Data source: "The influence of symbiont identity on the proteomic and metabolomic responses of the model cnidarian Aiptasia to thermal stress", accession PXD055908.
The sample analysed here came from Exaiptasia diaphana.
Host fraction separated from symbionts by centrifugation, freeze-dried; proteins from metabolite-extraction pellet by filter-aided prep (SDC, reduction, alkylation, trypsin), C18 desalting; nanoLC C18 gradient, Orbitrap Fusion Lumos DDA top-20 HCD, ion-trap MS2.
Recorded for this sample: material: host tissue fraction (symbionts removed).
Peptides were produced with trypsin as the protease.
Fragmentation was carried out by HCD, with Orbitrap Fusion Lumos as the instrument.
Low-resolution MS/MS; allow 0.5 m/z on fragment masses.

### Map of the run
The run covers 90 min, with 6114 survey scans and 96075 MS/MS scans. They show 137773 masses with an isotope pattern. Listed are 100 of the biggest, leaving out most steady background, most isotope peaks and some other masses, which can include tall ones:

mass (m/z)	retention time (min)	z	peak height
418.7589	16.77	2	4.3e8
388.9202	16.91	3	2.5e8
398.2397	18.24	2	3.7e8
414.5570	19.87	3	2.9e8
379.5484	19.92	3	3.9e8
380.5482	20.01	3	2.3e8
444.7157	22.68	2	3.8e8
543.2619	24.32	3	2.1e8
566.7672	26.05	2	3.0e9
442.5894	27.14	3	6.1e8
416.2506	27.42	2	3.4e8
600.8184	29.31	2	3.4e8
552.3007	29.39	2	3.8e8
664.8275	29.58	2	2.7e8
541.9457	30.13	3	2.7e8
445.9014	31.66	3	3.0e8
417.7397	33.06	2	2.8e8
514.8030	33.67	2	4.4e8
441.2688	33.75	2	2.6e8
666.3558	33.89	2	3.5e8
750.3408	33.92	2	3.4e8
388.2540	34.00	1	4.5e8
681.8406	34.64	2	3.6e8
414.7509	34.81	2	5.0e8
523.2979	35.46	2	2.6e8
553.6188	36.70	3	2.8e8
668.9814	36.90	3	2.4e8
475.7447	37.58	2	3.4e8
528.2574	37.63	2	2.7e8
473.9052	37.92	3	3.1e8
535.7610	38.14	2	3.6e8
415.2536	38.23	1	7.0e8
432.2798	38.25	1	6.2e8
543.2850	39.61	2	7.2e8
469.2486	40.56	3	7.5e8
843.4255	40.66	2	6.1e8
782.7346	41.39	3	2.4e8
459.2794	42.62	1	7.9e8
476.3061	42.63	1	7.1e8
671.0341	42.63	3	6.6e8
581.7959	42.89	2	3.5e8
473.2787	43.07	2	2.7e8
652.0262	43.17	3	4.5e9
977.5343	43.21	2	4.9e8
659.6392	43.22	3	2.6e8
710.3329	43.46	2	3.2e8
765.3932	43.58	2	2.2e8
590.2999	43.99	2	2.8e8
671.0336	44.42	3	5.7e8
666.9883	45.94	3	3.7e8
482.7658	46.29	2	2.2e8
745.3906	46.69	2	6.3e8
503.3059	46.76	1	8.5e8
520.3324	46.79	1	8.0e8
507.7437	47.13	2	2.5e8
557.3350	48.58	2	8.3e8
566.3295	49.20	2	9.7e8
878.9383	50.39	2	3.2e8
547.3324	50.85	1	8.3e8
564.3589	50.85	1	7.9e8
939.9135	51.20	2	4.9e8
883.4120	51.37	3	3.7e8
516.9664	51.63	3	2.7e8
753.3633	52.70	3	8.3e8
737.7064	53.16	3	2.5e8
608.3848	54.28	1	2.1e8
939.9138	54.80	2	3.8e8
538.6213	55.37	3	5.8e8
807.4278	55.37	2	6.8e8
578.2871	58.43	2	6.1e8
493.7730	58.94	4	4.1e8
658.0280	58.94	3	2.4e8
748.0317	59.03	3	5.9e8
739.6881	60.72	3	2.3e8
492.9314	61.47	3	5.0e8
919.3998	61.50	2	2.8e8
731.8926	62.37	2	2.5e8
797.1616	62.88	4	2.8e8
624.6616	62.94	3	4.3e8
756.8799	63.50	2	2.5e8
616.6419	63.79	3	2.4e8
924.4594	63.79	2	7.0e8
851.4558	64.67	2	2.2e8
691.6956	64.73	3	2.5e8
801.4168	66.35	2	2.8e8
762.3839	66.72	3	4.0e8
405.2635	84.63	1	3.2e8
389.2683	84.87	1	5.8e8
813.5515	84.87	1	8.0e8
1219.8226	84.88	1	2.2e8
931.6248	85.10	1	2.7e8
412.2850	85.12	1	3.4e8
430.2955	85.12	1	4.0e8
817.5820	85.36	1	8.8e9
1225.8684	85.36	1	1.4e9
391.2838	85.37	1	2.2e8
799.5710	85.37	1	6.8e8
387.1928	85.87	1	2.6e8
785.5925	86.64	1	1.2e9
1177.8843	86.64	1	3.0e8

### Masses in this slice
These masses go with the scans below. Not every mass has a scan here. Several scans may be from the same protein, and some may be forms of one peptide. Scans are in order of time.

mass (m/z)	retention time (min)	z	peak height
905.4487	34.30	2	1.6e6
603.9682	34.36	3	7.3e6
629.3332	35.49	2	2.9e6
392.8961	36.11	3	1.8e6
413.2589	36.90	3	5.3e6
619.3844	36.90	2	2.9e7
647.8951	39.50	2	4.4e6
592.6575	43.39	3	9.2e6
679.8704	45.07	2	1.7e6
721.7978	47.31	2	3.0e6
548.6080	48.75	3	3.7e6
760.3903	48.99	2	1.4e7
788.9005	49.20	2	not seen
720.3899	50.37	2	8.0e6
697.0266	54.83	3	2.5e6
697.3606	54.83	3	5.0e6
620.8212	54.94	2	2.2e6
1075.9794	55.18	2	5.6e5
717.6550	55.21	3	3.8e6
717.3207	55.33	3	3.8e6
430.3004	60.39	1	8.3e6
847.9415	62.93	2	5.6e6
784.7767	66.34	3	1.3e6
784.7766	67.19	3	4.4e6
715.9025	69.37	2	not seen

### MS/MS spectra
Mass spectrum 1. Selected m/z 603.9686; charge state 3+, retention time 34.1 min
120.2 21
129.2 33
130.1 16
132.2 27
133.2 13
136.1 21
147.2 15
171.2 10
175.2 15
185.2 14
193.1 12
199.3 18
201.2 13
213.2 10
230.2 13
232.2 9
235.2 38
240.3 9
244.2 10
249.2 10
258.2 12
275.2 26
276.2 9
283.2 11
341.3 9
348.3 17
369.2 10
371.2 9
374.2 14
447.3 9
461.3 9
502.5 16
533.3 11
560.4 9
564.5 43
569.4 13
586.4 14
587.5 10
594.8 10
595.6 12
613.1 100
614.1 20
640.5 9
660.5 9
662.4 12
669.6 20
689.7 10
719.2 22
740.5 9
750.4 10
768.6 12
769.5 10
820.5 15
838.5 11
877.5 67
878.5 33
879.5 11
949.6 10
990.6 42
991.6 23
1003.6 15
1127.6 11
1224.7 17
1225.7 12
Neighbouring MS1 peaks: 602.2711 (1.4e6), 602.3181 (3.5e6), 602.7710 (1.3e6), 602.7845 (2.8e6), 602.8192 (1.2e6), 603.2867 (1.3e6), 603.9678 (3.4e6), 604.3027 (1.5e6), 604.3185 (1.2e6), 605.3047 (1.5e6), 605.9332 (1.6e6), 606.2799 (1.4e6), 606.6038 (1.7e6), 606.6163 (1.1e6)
Candidate peptides:
#1 NC(cam)VVLPHIGSAEEQTR (0.99)
From: Glyoxylate reductase/hydroxypyruvate reductase (A0A913XUT6)
Fragment matches: y1 175.2, y2-H2O or b2-NH3 258.2, b2 275.2, y2 276.2, b3 374.2, y4 533.3, y10(2+) 564.5, b5 586.4, y11(2+) 613.1, y5 662.4, y12(2+) 669.6, y13(2+) 719.2, b7 or y7 820.5, y8 877.5, y8 isotope 878.5, y9 or b9 990.6, y10 1127.6, y11 1224.7, y11 isotope 1225.7

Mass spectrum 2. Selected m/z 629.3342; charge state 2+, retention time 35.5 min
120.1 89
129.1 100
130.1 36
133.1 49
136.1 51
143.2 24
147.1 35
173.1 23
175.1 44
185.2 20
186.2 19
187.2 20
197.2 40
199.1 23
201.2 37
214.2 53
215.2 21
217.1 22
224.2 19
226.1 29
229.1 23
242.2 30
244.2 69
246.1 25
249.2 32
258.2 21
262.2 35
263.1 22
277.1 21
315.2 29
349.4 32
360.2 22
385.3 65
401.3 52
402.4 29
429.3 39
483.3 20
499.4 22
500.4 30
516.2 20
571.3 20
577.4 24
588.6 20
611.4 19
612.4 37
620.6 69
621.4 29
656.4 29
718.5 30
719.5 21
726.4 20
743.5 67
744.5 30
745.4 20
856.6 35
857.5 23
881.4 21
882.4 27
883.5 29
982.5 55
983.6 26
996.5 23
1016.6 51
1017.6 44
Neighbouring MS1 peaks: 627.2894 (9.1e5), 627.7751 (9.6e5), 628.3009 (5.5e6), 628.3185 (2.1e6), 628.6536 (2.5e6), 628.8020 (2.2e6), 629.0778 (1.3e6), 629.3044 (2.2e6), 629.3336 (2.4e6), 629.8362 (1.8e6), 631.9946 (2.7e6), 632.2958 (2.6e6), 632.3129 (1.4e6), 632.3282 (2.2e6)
Candidate peptides:
#1 QLC(cam)LSNINAPK (0.99)
From: Staphylococcal nuclease domain-containing protein 1 (A0A913YM38)
Fragment matches: y1-H2O 129.1, y1 147.1, a2 214.2, b2-H2O 224.2, y2-H2O 226.1, b2 242.2, y2 244.2, y3 315.2, y4 429.3, prec-H2O(2+) 620.6, y6 656.4, y7-NH3 726.4, y7 743.5, y7 isotope 744.5, y8 856.6, y8 isotope 857.5, b9-H2O 996.5, y9 1016.6

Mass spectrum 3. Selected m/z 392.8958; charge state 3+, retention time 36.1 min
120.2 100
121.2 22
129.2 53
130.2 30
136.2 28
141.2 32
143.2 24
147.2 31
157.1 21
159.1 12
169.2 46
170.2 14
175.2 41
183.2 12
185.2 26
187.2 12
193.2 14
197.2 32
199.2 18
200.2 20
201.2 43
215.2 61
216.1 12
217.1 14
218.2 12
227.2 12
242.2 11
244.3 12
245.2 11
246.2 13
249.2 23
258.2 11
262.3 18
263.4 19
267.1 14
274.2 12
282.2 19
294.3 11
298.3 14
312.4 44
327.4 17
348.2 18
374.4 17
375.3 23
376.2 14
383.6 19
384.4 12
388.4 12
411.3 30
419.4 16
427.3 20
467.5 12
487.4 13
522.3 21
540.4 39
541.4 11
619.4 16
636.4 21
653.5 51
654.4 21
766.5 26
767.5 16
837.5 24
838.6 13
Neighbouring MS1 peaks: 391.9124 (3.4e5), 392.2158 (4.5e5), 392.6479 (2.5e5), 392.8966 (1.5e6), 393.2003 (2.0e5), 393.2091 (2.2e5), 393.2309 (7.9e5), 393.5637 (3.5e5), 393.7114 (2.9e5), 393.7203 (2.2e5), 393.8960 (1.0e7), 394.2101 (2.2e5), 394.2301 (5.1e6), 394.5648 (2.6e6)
Candidate peptides:
#1 EIPAIIEHVR (0.99)
From: Staphylococcal nuclease domain-containing protein 1 (A0A913YM38)
Fragment matches: y1-H2O 157.1, y1 175.2, a2 215.2, y2 274.2, y8(3+) or a3 312.4, y5(2+) 327.4, y3 or b4 411.3, y7(2+) 419.4, y4-H2O 522.3, y4 540.4, y4 isotope 541.4, b6-H2O 619.4, y5 653.5, y5 isotope 654.4, y6 or b7 766.5, y7 837.5, y7 isotope 838.6

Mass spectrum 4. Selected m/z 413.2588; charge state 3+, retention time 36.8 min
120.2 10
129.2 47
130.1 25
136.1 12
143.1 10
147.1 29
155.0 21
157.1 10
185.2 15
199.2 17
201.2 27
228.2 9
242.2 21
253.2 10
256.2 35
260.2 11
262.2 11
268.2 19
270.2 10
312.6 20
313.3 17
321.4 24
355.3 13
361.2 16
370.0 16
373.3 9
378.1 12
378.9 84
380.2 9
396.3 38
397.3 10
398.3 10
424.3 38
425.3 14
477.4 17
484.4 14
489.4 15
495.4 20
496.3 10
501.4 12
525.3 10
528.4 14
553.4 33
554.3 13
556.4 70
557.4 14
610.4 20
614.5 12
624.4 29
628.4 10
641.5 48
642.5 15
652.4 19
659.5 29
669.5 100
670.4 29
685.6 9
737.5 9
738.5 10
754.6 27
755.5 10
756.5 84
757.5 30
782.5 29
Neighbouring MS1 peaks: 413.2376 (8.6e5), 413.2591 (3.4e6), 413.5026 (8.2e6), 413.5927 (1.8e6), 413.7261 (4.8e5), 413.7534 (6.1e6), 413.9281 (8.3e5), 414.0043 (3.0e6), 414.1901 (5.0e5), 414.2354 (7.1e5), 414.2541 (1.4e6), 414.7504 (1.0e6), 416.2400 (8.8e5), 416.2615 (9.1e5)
Candidate peptides:
#1 RVPAEAIQLLK (0.98)
From: Glyoxylate reductase/hydroxypyruvate reductase (A0A913XUT6)
Fragment matches: a1 or y1-H2O 129.2, y1 147.1, a2 228.2, y2-H2O 242.2, b2 256.2, y2 260.2, y3 373.3, a4 396.3, b4 424.3, b4 isotope 425.3, y4-NH3 484.4, y4 501.4, b5 553.4, b5 isotope 554.3, y5 614.5, b6 624.4, y6 685.6, b7 737.5

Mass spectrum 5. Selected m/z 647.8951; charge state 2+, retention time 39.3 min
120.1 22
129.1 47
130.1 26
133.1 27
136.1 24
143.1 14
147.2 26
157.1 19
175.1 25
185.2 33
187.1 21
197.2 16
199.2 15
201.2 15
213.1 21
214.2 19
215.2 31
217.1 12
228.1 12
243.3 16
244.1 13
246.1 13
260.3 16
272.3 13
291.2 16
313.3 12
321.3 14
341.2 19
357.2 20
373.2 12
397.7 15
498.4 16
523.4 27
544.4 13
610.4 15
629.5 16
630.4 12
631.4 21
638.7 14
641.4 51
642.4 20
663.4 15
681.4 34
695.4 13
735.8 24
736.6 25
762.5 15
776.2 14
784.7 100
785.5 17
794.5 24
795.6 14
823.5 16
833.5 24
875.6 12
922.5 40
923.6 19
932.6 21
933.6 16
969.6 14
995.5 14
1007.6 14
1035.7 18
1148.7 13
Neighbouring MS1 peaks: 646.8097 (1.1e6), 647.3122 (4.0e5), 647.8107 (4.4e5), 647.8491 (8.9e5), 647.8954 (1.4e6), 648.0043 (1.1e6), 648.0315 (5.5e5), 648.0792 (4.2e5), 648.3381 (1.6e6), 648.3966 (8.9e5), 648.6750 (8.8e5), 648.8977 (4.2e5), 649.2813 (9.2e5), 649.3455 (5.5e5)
Against scan 4, this peptide measures about 57.02 Da heavier. Shared peaks include scan 4's y1, y2 and y3. Shifted by that mass: scan 4's b2 to 313.3, b5 to 610.4, b6 to 681.4, b7 to 794.5.
Candidate peptides:
#1 (cam)-RVPAEAIQLLK (0.75)
From: Glyoxylate reductase/hydroxypyruvate reductase (A0A913XUT6), if the peptide is right
Fragment matches: y1-H2O 129.1, y1 147.2, b1 214.2, y2-NH3 243.3, y2 260.3, b2 313.3, y3 373.2, b5 610.4, b6-H2O 663.4, b6 681.4, b7 794.5, b7 isotope 795.6, b8 922.5, b8 isotope 923.6, a9 1007.6, b9 1035.7, b10 1148.7

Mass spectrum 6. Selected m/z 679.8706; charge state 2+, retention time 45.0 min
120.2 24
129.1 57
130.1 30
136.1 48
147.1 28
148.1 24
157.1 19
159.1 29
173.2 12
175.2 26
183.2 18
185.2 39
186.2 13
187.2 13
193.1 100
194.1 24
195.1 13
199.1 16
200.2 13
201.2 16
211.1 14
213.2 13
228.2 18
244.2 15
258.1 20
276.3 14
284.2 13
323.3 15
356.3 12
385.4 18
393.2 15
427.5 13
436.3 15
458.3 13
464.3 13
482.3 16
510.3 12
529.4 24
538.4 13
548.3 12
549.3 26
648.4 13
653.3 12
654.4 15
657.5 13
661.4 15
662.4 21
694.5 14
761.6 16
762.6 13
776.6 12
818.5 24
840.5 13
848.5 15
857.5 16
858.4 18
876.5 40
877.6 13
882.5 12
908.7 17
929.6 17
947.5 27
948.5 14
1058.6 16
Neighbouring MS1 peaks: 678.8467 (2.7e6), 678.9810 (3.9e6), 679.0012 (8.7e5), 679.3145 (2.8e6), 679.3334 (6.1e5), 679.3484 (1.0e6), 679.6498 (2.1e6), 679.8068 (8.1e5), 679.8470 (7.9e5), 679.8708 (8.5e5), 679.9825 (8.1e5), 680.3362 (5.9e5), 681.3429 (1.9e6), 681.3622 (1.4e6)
Candidate peptides:
#1 ALVQEGLVLC(cam)EK (0.99)
From: Staphylococcal nuclease domain-containing protein 1 (A0A913YM38)
Fragment matches: y1-H2O 129.1, y1 147.1, a2 157.1, b2 185.2, y2-H2O 258.1, y2 276.3, b3 284.2, y3 436.3, y9(2+) 538.4, y4 549.3, y5 648.4, b7-NH3 694.5, y6 761.6, y7 818.5, y8-H2O 929.6, y8 947.5, y8 isotope 948.5, y9-NH3 1058.6

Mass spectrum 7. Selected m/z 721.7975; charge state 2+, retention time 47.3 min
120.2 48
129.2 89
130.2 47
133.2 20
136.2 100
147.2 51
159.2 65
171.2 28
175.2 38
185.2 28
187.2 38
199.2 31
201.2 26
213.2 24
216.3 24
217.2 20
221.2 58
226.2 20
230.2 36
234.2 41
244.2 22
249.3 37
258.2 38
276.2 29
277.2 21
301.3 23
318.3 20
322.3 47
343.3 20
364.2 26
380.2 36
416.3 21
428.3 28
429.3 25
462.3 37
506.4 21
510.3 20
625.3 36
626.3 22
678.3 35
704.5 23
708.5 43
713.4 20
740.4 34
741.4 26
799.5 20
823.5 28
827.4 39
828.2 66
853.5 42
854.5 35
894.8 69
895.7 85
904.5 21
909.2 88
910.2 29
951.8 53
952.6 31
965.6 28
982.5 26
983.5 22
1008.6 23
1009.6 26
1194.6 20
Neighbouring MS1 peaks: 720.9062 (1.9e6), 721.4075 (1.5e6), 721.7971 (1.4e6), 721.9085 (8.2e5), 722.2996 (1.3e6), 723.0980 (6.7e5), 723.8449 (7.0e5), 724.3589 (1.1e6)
Candidate peptides:
#1 DANC(cam)ELDYWEK (0.99)
From: Glyoxylate reductase/hydroxypyruvate reductase (A0A913XUT6)
Fragment matches: y1-H2O 129.2, Imm-Y 136.2, y1 147.2, b2 187.2, y2 276.2, b3 301.3, y3 462.3, y4 625.3, y5 740.4, y6 853.5, y7 982.5

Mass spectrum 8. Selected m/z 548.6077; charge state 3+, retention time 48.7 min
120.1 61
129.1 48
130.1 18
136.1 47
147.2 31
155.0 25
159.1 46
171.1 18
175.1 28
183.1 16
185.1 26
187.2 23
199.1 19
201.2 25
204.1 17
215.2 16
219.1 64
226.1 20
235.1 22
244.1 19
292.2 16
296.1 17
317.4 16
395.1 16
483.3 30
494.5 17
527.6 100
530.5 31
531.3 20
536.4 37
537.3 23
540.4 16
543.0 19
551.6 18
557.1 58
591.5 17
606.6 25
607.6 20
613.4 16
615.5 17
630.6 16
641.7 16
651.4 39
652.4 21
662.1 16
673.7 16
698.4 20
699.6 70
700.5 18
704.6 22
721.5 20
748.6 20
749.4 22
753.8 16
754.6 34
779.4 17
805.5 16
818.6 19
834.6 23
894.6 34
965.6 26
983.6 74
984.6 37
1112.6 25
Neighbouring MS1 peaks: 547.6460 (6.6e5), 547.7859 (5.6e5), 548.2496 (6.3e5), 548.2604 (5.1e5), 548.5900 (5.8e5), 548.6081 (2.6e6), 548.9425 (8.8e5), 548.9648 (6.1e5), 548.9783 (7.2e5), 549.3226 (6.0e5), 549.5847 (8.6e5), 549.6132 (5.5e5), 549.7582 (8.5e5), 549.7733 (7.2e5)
Candidate peptides:
#1 M(ox)VDAVFADKDTLFR (0.99)
From: Glyoxylate reductase/hydroxypyruvate reductase (A0A913XUT6)
Fragment matches: Imm-F 120.1, y1 175.1, a2 219.1, y8(2+) 483.3, y4 536.4, y9(2+) 557.1, y10(2+) 606.6, y5 651.4, y5 isotope 652.4, b12(2+) 662.1, y12(2+) 699.6, y6 779.4, y7 894.6, y8 965.6, y9 1112.6

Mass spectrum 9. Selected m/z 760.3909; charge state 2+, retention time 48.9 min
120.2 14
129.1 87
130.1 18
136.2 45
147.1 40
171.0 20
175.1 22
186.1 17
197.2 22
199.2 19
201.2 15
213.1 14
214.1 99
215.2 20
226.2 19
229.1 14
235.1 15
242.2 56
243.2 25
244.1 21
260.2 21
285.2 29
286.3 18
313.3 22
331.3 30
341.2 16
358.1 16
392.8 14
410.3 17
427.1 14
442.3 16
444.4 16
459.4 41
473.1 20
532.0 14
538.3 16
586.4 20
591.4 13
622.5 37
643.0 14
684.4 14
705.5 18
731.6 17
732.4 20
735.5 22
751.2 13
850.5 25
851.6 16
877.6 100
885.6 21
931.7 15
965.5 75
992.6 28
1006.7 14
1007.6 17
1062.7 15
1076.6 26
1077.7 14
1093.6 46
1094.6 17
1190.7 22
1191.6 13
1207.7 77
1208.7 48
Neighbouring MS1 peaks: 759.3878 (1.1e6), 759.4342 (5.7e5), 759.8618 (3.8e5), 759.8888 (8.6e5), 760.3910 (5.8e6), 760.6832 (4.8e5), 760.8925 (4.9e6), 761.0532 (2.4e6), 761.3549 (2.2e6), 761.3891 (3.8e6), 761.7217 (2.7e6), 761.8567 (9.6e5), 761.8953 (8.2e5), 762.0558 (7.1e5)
Candidate peptides:
#1 GGVVNQDDLYQALK (0.99)
From: Glyoxylate reductase/hydroxypyruvate reductase (A0A913XUT6)
Fragment matches: y1-H2O 129.1, Imm-Y 136.2, y1 147.1, a3 186.1, b3 214.1, y2-H2O 242.2, y2 260.2, a4 285.2, b4 or y3-H2O 313.3, y3 331.3, b5-NH3 410.3, b5 427.1, y4-NH3 442.3, y4 459.4, b6-NH3 538.3, y5 622.5, y6 735.5, y7 850.5, y7 isotope 851.6, y8 965.5, y9-NH3 1076.6, y9-NH3 isotope 1077.7, y9 1093.6, y9 isotope 1094.6, y10-NH3 1190.7, y10-NH3 isotope 1191.6, y10 1207.7, y10 isotope 1208.7

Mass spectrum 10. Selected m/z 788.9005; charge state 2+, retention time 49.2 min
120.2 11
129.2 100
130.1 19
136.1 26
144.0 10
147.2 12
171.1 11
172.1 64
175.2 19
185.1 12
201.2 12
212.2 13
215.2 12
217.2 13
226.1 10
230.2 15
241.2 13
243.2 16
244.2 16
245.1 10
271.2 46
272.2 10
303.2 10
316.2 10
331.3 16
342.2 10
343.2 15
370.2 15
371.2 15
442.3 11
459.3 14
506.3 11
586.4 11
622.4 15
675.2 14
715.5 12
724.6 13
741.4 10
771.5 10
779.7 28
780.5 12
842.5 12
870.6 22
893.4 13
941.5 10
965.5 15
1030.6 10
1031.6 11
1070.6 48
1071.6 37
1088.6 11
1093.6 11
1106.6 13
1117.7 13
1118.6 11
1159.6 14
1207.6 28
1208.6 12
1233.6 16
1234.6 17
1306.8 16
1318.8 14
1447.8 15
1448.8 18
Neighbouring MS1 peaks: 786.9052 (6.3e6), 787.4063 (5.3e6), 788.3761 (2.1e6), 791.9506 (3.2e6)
Against scan 9, this peptide measures about 57.02 Da heavier. Shared peaks include that scan's y1, y3, y4, y5, y8, y9 and y10. Shifted by that mass: that scan's b3 to 271.2.
Candidate peptides:
#1 (cam)-GGVVNQDDLYQALK (0.75)
From: Glyoxylate reductase/hydroxypyruvate reductase (A0A913XUT6), if the peptide is right
Fragment matches: y1-H2O 129.2, Imm-Y 136.1, a2 144.0, y1 147.2, b2 172.1, a3 or y2-NH3 243.2, b3 271.2, y3 331.3, a4 342.2, b4 370.2, y4-NH3 442.3, y4 459.3, y5 622.4, b8 842.5, y8 965.5, y9 1093.6, y10 1207.6, y10 isotope 1208.6, y11 1306.8

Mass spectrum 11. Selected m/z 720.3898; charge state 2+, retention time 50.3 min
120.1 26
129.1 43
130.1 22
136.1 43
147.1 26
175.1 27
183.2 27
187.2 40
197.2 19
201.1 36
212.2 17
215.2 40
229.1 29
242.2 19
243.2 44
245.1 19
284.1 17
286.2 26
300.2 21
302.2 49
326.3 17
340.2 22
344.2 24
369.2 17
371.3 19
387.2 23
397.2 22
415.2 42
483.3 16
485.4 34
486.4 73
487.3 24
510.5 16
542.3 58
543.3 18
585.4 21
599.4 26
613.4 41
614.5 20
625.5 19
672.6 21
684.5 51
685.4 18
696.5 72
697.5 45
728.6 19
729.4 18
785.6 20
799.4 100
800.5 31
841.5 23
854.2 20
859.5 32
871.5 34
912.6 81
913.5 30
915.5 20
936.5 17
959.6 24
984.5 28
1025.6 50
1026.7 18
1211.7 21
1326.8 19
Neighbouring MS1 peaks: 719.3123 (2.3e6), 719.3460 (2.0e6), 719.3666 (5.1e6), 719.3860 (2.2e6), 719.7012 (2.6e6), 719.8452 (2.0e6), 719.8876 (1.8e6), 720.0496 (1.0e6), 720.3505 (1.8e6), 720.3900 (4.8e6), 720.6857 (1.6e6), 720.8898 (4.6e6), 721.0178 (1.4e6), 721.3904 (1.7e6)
Candidate peptides:
#1 IDGELLDAAGPQLK (0.99)
From: Glyoxylate reductase/hydroxypyruvate reductase (A0A913XUT6)
Fragment matches: y1-H2O 129.1, y1 147.1, a2 201.1, b2-NH3 212.2, b2 229.1, y2-H2O 242.2, y2-NH3 243.2, b3 286.2, y3-NH3 371.3, a4 387.2, b4-H2O 397.2, b4 415.2, y4 485.4, y5 542.3, y5 isotope 543.3, y6 613.4, y6 isotope 614.5, y7 684.5, y7 isotope 685.4, y8 799.4, y8 isotope 800.5, y9 912.6, y9 isotope 913.5, y10 1025.6, y10 isotope 1026.7, y12 1211.7, y13 1326.8

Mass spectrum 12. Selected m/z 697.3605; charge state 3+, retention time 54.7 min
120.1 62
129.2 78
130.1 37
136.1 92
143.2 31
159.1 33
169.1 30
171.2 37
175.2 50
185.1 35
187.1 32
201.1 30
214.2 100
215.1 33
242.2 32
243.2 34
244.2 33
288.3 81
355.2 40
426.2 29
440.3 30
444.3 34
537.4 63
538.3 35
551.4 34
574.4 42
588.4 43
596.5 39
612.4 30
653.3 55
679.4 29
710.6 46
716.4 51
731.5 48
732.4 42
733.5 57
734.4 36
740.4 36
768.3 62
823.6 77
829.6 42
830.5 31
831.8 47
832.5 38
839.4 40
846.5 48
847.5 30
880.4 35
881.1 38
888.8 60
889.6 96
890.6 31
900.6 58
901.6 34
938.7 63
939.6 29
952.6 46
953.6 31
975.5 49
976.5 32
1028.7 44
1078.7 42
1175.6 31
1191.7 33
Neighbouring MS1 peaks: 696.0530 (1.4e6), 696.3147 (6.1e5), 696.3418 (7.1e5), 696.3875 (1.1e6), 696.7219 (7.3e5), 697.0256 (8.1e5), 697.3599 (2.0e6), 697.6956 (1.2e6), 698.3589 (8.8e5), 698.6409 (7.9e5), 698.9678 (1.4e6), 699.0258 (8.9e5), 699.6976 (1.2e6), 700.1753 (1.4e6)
Candidate peptides:
#1 GGVVNQDDLYQALKNGEIR via the M+1 peak (0.99)
From: Glyoxylate reductase/hydroxypyruvate reductase (A0A913XUT6)
Fragment matches: Imm-Y 136.1, y1 175.2, b3 214.2, y2 288.3, b6-H2O 537.4, y5 588.4, y10(2+) 596.5, y12(2+) 710.6, y6 716.4, y13(2+) 768.3, y7 829.6, y8 900.6, y16(2+) 938.7, y9 1028.7, y10 1191.7

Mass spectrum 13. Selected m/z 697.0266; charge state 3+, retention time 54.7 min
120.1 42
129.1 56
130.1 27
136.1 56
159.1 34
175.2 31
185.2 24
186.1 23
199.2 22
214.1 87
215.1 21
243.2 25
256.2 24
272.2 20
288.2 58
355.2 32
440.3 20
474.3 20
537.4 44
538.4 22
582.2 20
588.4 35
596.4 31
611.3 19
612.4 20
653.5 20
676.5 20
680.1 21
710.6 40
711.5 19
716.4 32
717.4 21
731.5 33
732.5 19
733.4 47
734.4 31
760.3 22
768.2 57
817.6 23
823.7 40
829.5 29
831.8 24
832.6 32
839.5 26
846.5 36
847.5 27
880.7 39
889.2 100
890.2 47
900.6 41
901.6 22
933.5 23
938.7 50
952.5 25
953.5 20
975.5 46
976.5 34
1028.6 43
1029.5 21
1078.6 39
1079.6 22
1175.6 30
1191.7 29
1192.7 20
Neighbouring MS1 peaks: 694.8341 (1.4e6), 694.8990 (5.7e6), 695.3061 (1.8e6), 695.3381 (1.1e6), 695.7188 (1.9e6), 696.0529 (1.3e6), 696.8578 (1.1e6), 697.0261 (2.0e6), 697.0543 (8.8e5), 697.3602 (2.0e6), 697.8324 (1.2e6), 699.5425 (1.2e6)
Relative to scan 9, the neutral mass is about 569.29 Da heavier. Recurring here: scan 9's b3. Shifted by that mass: scan 9's y1 to 716.4 (y6 here), y2 to 829.5 (y7 here), y3 to 900.6 (y8 here), y4 to 1028.6 (y9 here), y5 to 1191.7 (y10 here).
Candidate peptides:
#1 GGVVNQDDLYQALKNGEIR (0.99)
From: Glyoxylate reductase/hydroxypyruvate reductase (A0A913XUT6)
Fragment matches: Imm-Y 136.1, y1 175.2, b3 214.1, y2 288.2, y4 474.3, y5 588.4, y10(2+) 596.4, y12(2+) 710.6, y6 716.4, y13(2+) 768.2, y7 829.5, y14(2+) 831.8, y15(2+) 889.2, y8 900.6, y16(2+) 938.7, y9 1028.6, y9 isotope 1029.5, y10 1191.7, y10 isotope 1192.7

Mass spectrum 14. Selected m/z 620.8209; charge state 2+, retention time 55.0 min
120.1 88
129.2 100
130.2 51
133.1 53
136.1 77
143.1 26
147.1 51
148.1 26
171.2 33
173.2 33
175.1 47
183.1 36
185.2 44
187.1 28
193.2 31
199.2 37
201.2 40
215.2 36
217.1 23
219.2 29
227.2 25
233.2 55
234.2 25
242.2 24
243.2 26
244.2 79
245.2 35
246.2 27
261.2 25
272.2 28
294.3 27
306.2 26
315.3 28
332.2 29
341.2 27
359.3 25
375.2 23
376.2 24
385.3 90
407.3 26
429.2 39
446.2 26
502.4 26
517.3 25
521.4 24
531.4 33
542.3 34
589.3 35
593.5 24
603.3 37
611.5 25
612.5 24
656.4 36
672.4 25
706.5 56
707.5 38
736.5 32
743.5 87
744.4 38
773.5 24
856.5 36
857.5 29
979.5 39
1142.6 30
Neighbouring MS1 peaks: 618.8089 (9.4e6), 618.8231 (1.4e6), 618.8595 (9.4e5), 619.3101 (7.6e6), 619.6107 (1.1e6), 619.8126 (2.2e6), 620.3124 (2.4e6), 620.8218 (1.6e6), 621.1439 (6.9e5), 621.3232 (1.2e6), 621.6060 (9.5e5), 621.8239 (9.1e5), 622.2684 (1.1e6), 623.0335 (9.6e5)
Against scan 2, this peptide measures about 17.03 Da lighter. Recurring here: that scan's y1, y2, y3, y4, y6, y7 and y8.
Candidate peptides:
#1 (pyro)-QLC(cam)LSNINAPK (0.99)
From: Staphylococcal nuclease domain-containing protein 1 (A0A913YM38)
Fragment matches: y1-H2O 129.2, y1 147.1, y2-NH3 227.2, y2 244.2, y3 315.3, b3 385.3, y4 429.2, y5 542.3, y6 656.4, y7 743.5, y7 isotope 744.4, y8 856.5, b9-H2O 979.5

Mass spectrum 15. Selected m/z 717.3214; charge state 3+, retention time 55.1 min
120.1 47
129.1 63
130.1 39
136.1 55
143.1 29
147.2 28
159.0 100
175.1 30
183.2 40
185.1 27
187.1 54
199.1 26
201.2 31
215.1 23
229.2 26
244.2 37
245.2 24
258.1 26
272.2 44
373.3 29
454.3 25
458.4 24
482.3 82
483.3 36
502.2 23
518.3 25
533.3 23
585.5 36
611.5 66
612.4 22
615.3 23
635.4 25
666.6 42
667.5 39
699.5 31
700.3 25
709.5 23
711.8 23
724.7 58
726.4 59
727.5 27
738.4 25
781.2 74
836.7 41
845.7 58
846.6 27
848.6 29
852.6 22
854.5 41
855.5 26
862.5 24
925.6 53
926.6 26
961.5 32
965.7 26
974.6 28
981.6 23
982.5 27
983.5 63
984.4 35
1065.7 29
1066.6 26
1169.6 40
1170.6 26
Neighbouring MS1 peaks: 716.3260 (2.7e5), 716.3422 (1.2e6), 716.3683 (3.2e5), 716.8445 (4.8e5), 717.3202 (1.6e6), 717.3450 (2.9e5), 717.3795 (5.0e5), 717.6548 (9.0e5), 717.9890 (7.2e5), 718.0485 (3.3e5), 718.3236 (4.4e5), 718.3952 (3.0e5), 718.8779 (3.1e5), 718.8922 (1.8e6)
Relative to scan 7, this peptide measures about 707.36 Da heavier. The peaks in common include that scan's b2. Moved by the same mass: scan 7's y1 to 854.5 (y7 here), y2 to 983.5 (y8 here), y3 to 1169.6 (y9 here).
Candidate peptides:
#1 DANC(cam)ELDYWEKDEPIPR (0.99)
From: Glyoxylate reductase/hydroxypyruvate reductase (A0A913XUT6)
Fragment matches: Imm-Y 136.1, y1 175.1, b2 187.1, y2 272.2, y4 482.3, y4 isotope 483.3, y9(2+) 585.5, y5 611.5, y5 isotope 612.4, y6-NH3 709.5, y11(2+) 724.7, y6 726.4, y6 isotope 727.5, y12(2+) 781.2, y13(2+) 845.7, y7 854.5, y7 isotope 855.5, y14(2+) 925.6, y15(2+) 982.5, y8 983.5, y8 isotope 984.4, y9 1169.6, y9 isotope 1170.6

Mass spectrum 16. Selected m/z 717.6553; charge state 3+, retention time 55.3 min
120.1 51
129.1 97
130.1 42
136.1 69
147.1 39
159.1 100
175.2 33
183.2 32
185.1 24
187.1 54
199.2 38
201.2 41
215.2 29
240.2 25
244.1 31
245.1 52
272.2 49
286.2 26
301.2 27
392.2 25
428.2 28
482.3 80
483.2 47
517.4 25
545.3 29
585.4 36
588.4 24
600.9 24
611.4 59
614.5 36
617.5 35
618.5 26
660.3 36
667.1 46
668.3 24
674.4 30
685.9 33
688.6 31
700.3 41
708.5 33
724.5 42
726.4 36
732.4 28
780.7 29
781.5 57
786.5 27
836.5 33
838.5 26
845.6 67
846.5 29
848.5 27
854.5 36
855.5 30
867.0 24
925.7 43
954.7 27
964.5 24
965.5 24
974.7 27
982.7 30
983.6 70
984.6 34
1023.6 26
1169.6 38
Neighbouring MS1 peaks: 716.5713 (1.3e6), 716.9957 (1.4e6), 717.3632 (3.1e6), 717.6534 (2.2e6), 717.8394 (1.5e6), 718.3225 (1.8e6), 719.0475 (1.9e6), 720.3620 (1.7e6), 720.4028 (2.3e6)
Candidate peptides:
#1 DANC(cam)ELDYWEKDEPIPR via the M+1 peak (0.99)
From: Glyoxylate reductase/hydroxypyruvate reductase (A0A913XUT6)
Fragment matches: Imm-Y 136.1, Imm-W 159.1, y1 175.2, b2 187.1, y2 272.2, b3 301.2, y4 482.3, y9(2+) 585.4, y5 611.4, y14(3+) 617.5, y10(2+) 667.1, y11(2+) 724.5, y6 726.4, y13(2+) 845.6, y7 854.5, y14(2+) 925.7, y15(2+) 982.7, y8 983.6, y8 isotope 984.6, y9 1169.6

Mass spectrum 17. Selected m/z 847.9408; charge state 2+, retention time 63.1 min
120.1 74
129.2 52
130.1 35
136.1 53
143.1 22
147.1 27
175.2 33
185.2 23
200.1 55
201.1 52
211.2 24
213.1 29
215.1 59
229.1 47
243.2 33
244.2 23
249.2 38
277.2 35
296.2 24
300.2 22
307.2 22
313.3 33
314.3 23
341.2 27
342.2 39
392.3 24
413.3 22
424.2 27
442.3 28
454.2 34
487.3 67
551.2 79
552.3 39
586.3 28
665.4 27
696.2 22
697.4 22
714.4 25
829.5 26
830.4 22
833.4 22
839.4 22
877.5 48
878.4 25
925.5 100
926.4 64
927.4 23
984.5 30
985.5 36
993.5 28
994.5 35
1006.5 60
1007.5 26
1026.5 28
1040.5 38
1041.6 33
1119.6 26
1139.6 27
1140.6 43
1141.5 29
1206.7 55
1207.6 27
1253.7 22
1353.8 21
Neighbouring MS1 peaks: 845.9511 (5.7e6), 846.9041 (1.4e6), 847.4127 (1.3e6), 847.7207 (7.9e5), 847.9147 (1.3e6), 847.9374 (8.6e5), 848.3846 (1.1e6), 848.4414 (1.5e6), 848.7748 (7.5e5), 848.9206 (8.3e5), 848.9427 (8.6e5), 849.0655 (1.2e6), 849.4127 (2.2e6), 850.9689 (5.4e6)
Candidate peptides:
#1 EVLFSIEYQVPGTGR (0.99)
From: Staphylococcal nuclease domain-containing protein 1 (A0A913YM38)
Fragment matches: Imm-F 120.1, Imm-Y 136.1, y1 175.2, b2-H2O 211.2, b2 229.1, b3 342.2, y5 487.3, y6 586.3, y7 714.4, y8 877.5, y8 isotope 878.4, y9 1006.5, y9 isotope 1007.5, y10 1119.6, y11 1206.7, y11 isotope 1207.6, y12 1353.8

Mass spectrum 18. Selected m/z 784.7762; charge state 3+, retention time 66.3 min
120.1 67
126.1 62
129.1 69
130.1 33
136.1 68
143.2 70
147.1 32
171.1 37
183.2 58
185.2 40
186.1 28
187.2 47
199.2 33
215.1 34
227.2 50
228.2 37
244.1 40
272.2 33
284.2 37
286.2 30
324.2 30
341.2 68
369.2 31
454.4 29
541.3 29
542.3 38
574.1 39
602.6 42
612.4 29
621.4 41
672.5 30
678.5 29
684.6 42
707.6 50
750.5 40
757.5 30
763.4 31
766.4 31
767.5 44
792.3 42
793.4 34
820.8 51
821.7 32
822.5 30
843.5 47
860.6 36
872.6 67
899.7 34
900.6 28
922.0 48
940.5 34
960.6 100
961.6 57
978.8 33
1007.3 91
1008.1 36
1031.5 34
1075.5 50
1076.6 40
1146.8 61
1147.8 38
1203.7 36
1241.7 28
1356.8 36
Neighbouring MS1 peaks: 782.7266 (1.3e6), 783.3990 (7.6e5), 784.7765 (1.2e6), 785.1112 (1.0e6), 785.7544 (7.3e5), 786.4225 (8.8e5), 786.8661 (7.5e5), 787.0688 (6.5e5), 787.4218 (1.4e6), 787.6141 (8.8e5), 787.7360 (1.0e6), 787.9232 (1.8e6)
Candidate peptides:
#1 (cam)-GAGLDVTVPEPIPLDHPLLTLK (0.30)
From: Glyoxylate reductase/hydroxypyruvate reductase (A0A913XUT6), if the peptide is right
Fragment matches: y1-H2O 129.1, y1 147.1, a3 215.1, y6 684.6, b15(2+) 766.4, y14(2+) 792.3, y10 1146.8, y10 isotope 1147.8, y11-H2O 1241.7, y12 1356.8

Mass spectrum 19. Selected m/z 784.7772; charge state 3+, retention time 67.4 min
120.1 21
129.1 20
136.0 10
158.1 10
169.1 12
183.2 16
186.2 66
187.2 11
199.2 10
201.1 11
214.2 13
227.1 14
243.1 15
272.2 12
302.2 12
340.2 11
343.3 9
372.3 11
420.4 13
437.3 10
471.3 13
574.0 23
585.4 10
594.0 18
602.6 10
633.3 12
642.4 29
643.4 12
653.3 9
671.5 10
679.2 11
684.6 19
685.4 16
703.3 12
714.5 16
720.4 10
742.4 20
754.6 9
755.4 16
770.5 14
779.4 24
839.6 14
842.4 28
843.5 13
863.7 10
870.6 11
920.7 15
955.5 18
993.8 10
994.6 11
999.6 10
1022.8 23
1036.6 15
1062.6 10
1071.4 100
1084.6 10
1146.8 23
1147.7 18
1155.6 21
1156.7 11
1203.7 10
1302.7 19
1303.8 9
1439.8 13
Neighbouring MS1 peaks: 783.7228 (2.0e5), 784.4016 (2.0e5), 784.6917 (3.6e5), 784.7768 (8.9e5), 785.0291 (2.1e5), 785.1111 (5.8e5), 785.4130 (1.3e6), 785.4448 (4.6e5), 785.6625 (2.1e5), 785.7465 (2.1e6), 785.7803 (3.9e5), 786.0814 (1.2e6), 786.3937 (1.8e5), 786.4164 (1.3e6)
Candidate peptides: not identified

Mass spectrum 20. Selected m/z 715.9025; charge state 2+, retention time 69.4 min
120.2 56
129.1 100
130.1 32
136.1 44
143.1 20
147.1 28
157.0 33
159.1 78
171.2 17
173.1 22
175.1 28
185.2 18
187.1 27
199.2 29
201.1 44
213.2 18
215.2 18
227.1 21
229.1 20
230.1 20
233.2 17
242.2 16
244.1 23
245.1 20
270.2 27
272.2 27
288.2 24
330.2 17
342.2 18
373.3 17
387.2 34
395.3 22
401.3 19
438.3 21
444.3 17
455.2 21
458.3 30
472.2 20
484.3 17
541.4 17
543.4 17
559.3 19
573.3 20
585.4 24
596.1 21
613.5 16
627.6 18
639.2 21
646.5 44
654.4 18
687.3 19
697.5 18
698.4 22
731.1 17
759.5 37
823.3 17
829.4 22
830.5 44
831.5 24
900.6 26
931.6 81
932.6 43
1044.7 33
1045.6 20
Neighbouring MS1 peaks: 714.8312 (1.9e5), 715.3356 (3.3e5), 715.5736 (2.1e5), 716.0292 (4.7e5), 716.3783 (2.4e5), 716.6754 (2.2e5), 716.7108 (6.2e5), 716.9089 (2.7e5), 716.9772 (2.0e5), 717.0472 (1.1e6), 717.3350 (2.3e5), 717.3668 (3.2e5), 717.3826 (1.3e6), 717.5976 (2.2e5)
Candidate peptides:
#1 AEWLTALSTAVLR (0.99)
From: DH domain-containing protein (A0A913X838)
Fragment matches: y1-H2O 157.0, Imm-W 159.1, a2 173.1, y1 175.1, b2 201.1, y2-H2O 270.2, y2 288.2, b3 387.2, y4 458.3, a4 472.2, y5-H2O 541.4, y5 559.3, a5 573.3, y6 646.5, b6-H2O 654.4, y7 759.5, y8 830.5, y8 isotope 831.5, y9 931.6, y9 isotope 932.6, y10 1044.7, y10 isotope 1045.6

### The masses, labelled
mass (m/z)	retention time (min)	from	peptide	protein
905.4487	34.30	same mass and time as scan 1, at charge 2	NC(cam)VVLPHIGSAEEQTR	Glyoxylate reductase/hydroxypyruvate reductase (A0A913XUT6)
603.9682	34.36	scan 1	NC(cam)VVLPHIGSAEEQTR	Glyoxylate reductase/hydroxypyruvate reductase (A0A913XUT6)
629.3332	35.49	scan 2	QLC(cam)LSNINAPK	Staphylococcal nuclease domain-containing protein 1 (A0A913YM38)
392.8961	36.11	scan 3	EIPAIIEHVR	Staphylococcal nuclease domain-containing protein 1 (A0A913YM38)
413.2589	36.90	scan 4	RVPAEAIQLLK	Glyoxylate reductase/hydroxypyruvate reductase (A0A913XUT6)
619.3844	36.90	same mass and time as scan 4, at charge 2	RVPAEAIQLLK	Glyoxylate reductase/hydroxypyruvate reductase (A0A913XUT6)
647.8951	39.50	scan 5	(cam)-RVPAEAIQLLK (uncertain)	Glyoxylate reductase/hydroxypyruvate reductase (A0A913XUT6), if the peptide is right
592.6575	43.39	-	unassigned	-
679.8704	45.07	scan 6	ALVQEGLVLC(cam)EK	Staphylococcal nuclease domain-containing protein 1 (A0A913YM38)
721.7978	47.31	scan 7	DANC(cam)ELDYWEK	Glyoxylate reductase/hydroxypyruvate reductase (A0A913XUT6)
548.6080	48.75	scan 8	M(ox)VDAVFADKDTLFR	Glyoxylate reductase/hydroxypyruvate reductase (A0A913XUT6)
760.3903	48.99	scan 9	GGVVNQDDLYQALK	Glyoxylate reductase/hydroxypyruvate reductase (A0A913XUT6)
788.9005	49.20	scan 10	(cam)-GGVVNQDDLYQALK (uncertain)	Glyoxylate reductase/hydroxypyruvate reductase (A0A913XUT6), if the peptide is right
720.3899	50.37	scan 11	IDGELLDAAGPQLK	Glyoxylate reductase/hydroxypyruvate reductase (A0A913XUT6)
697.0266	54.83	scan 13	GGVVNQDDLYQALKNGEIR	Glyoxylate reductase/hydroxypyruvate reductase (A0A913XUT6)
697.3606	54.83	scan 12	GGVVNQDDLYQALKNGEIR via the M+1 peak	Glyoxylate reductase/hydroxypyruvate reductase (A0A913XUT6)
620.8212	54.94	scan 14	(pyro)-QLC(cam)LSNINAPK	Staphylococcal nuclease domain-containing protein 1 (A0A913YM38)
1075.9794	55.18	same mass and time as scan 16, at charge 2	DANC(cam)ELDYWEKDEPIPR via the M+1 peak	Glyoxylate reductase/hydroxypyruvate reductase (A0A913XUT6)
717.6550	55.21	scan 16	DANC(cam)ELDYWEKDEPIPR via the M+1 peak	Glyoxylate reductase/hydroxypyruvate reductase (A0A913XUT6)
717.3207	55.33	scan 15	DANC(cam)ELDYWEKDEPIPR	Glyoxylate reductase/hydroxypyruvate reductase (A0A913XUT6)
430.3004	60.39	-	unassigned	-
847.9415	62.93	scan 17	EVLFSIEYQVPGTGR	Staphylococcal nuclease domain-containing protein 1 (A0A913YM38)
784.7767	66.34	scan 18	(cam)-GAGLDVTVPEPIPLDHPLLTLK (only a guess)	Glyoxylate reductase/hydroxypyruvate reductase (A0A913XUT6), if the peptide is right
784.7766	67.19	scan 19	unassigned	-
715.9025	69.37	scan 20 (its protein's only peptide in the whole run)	AEWLTALSTAVLR	DH domain-containing protein (A0A913X838) (rests on one peptide)

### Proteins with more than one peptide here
- Scans 1, 4, 7, 8, 9, 11, 12, 13, 15 and 16: 8 peptides of Glyoxylate reductase/hydroxypyruvate reductase (A0A913XUT6). These scans cover residues 9-36, 57-70, 188-201, 240-258 and 281-296 of its 322 residues. Scans 5, 10 and 18 may belong here too.
- Scans 2, 3, 6, 14 and 17: 4 peptides of Staphylococcal nuclease domain-containing protein 1 (A0A913YM38). These scans cover residues 37-47, 83-97, 186-195 and 841-852 of its 898 residues.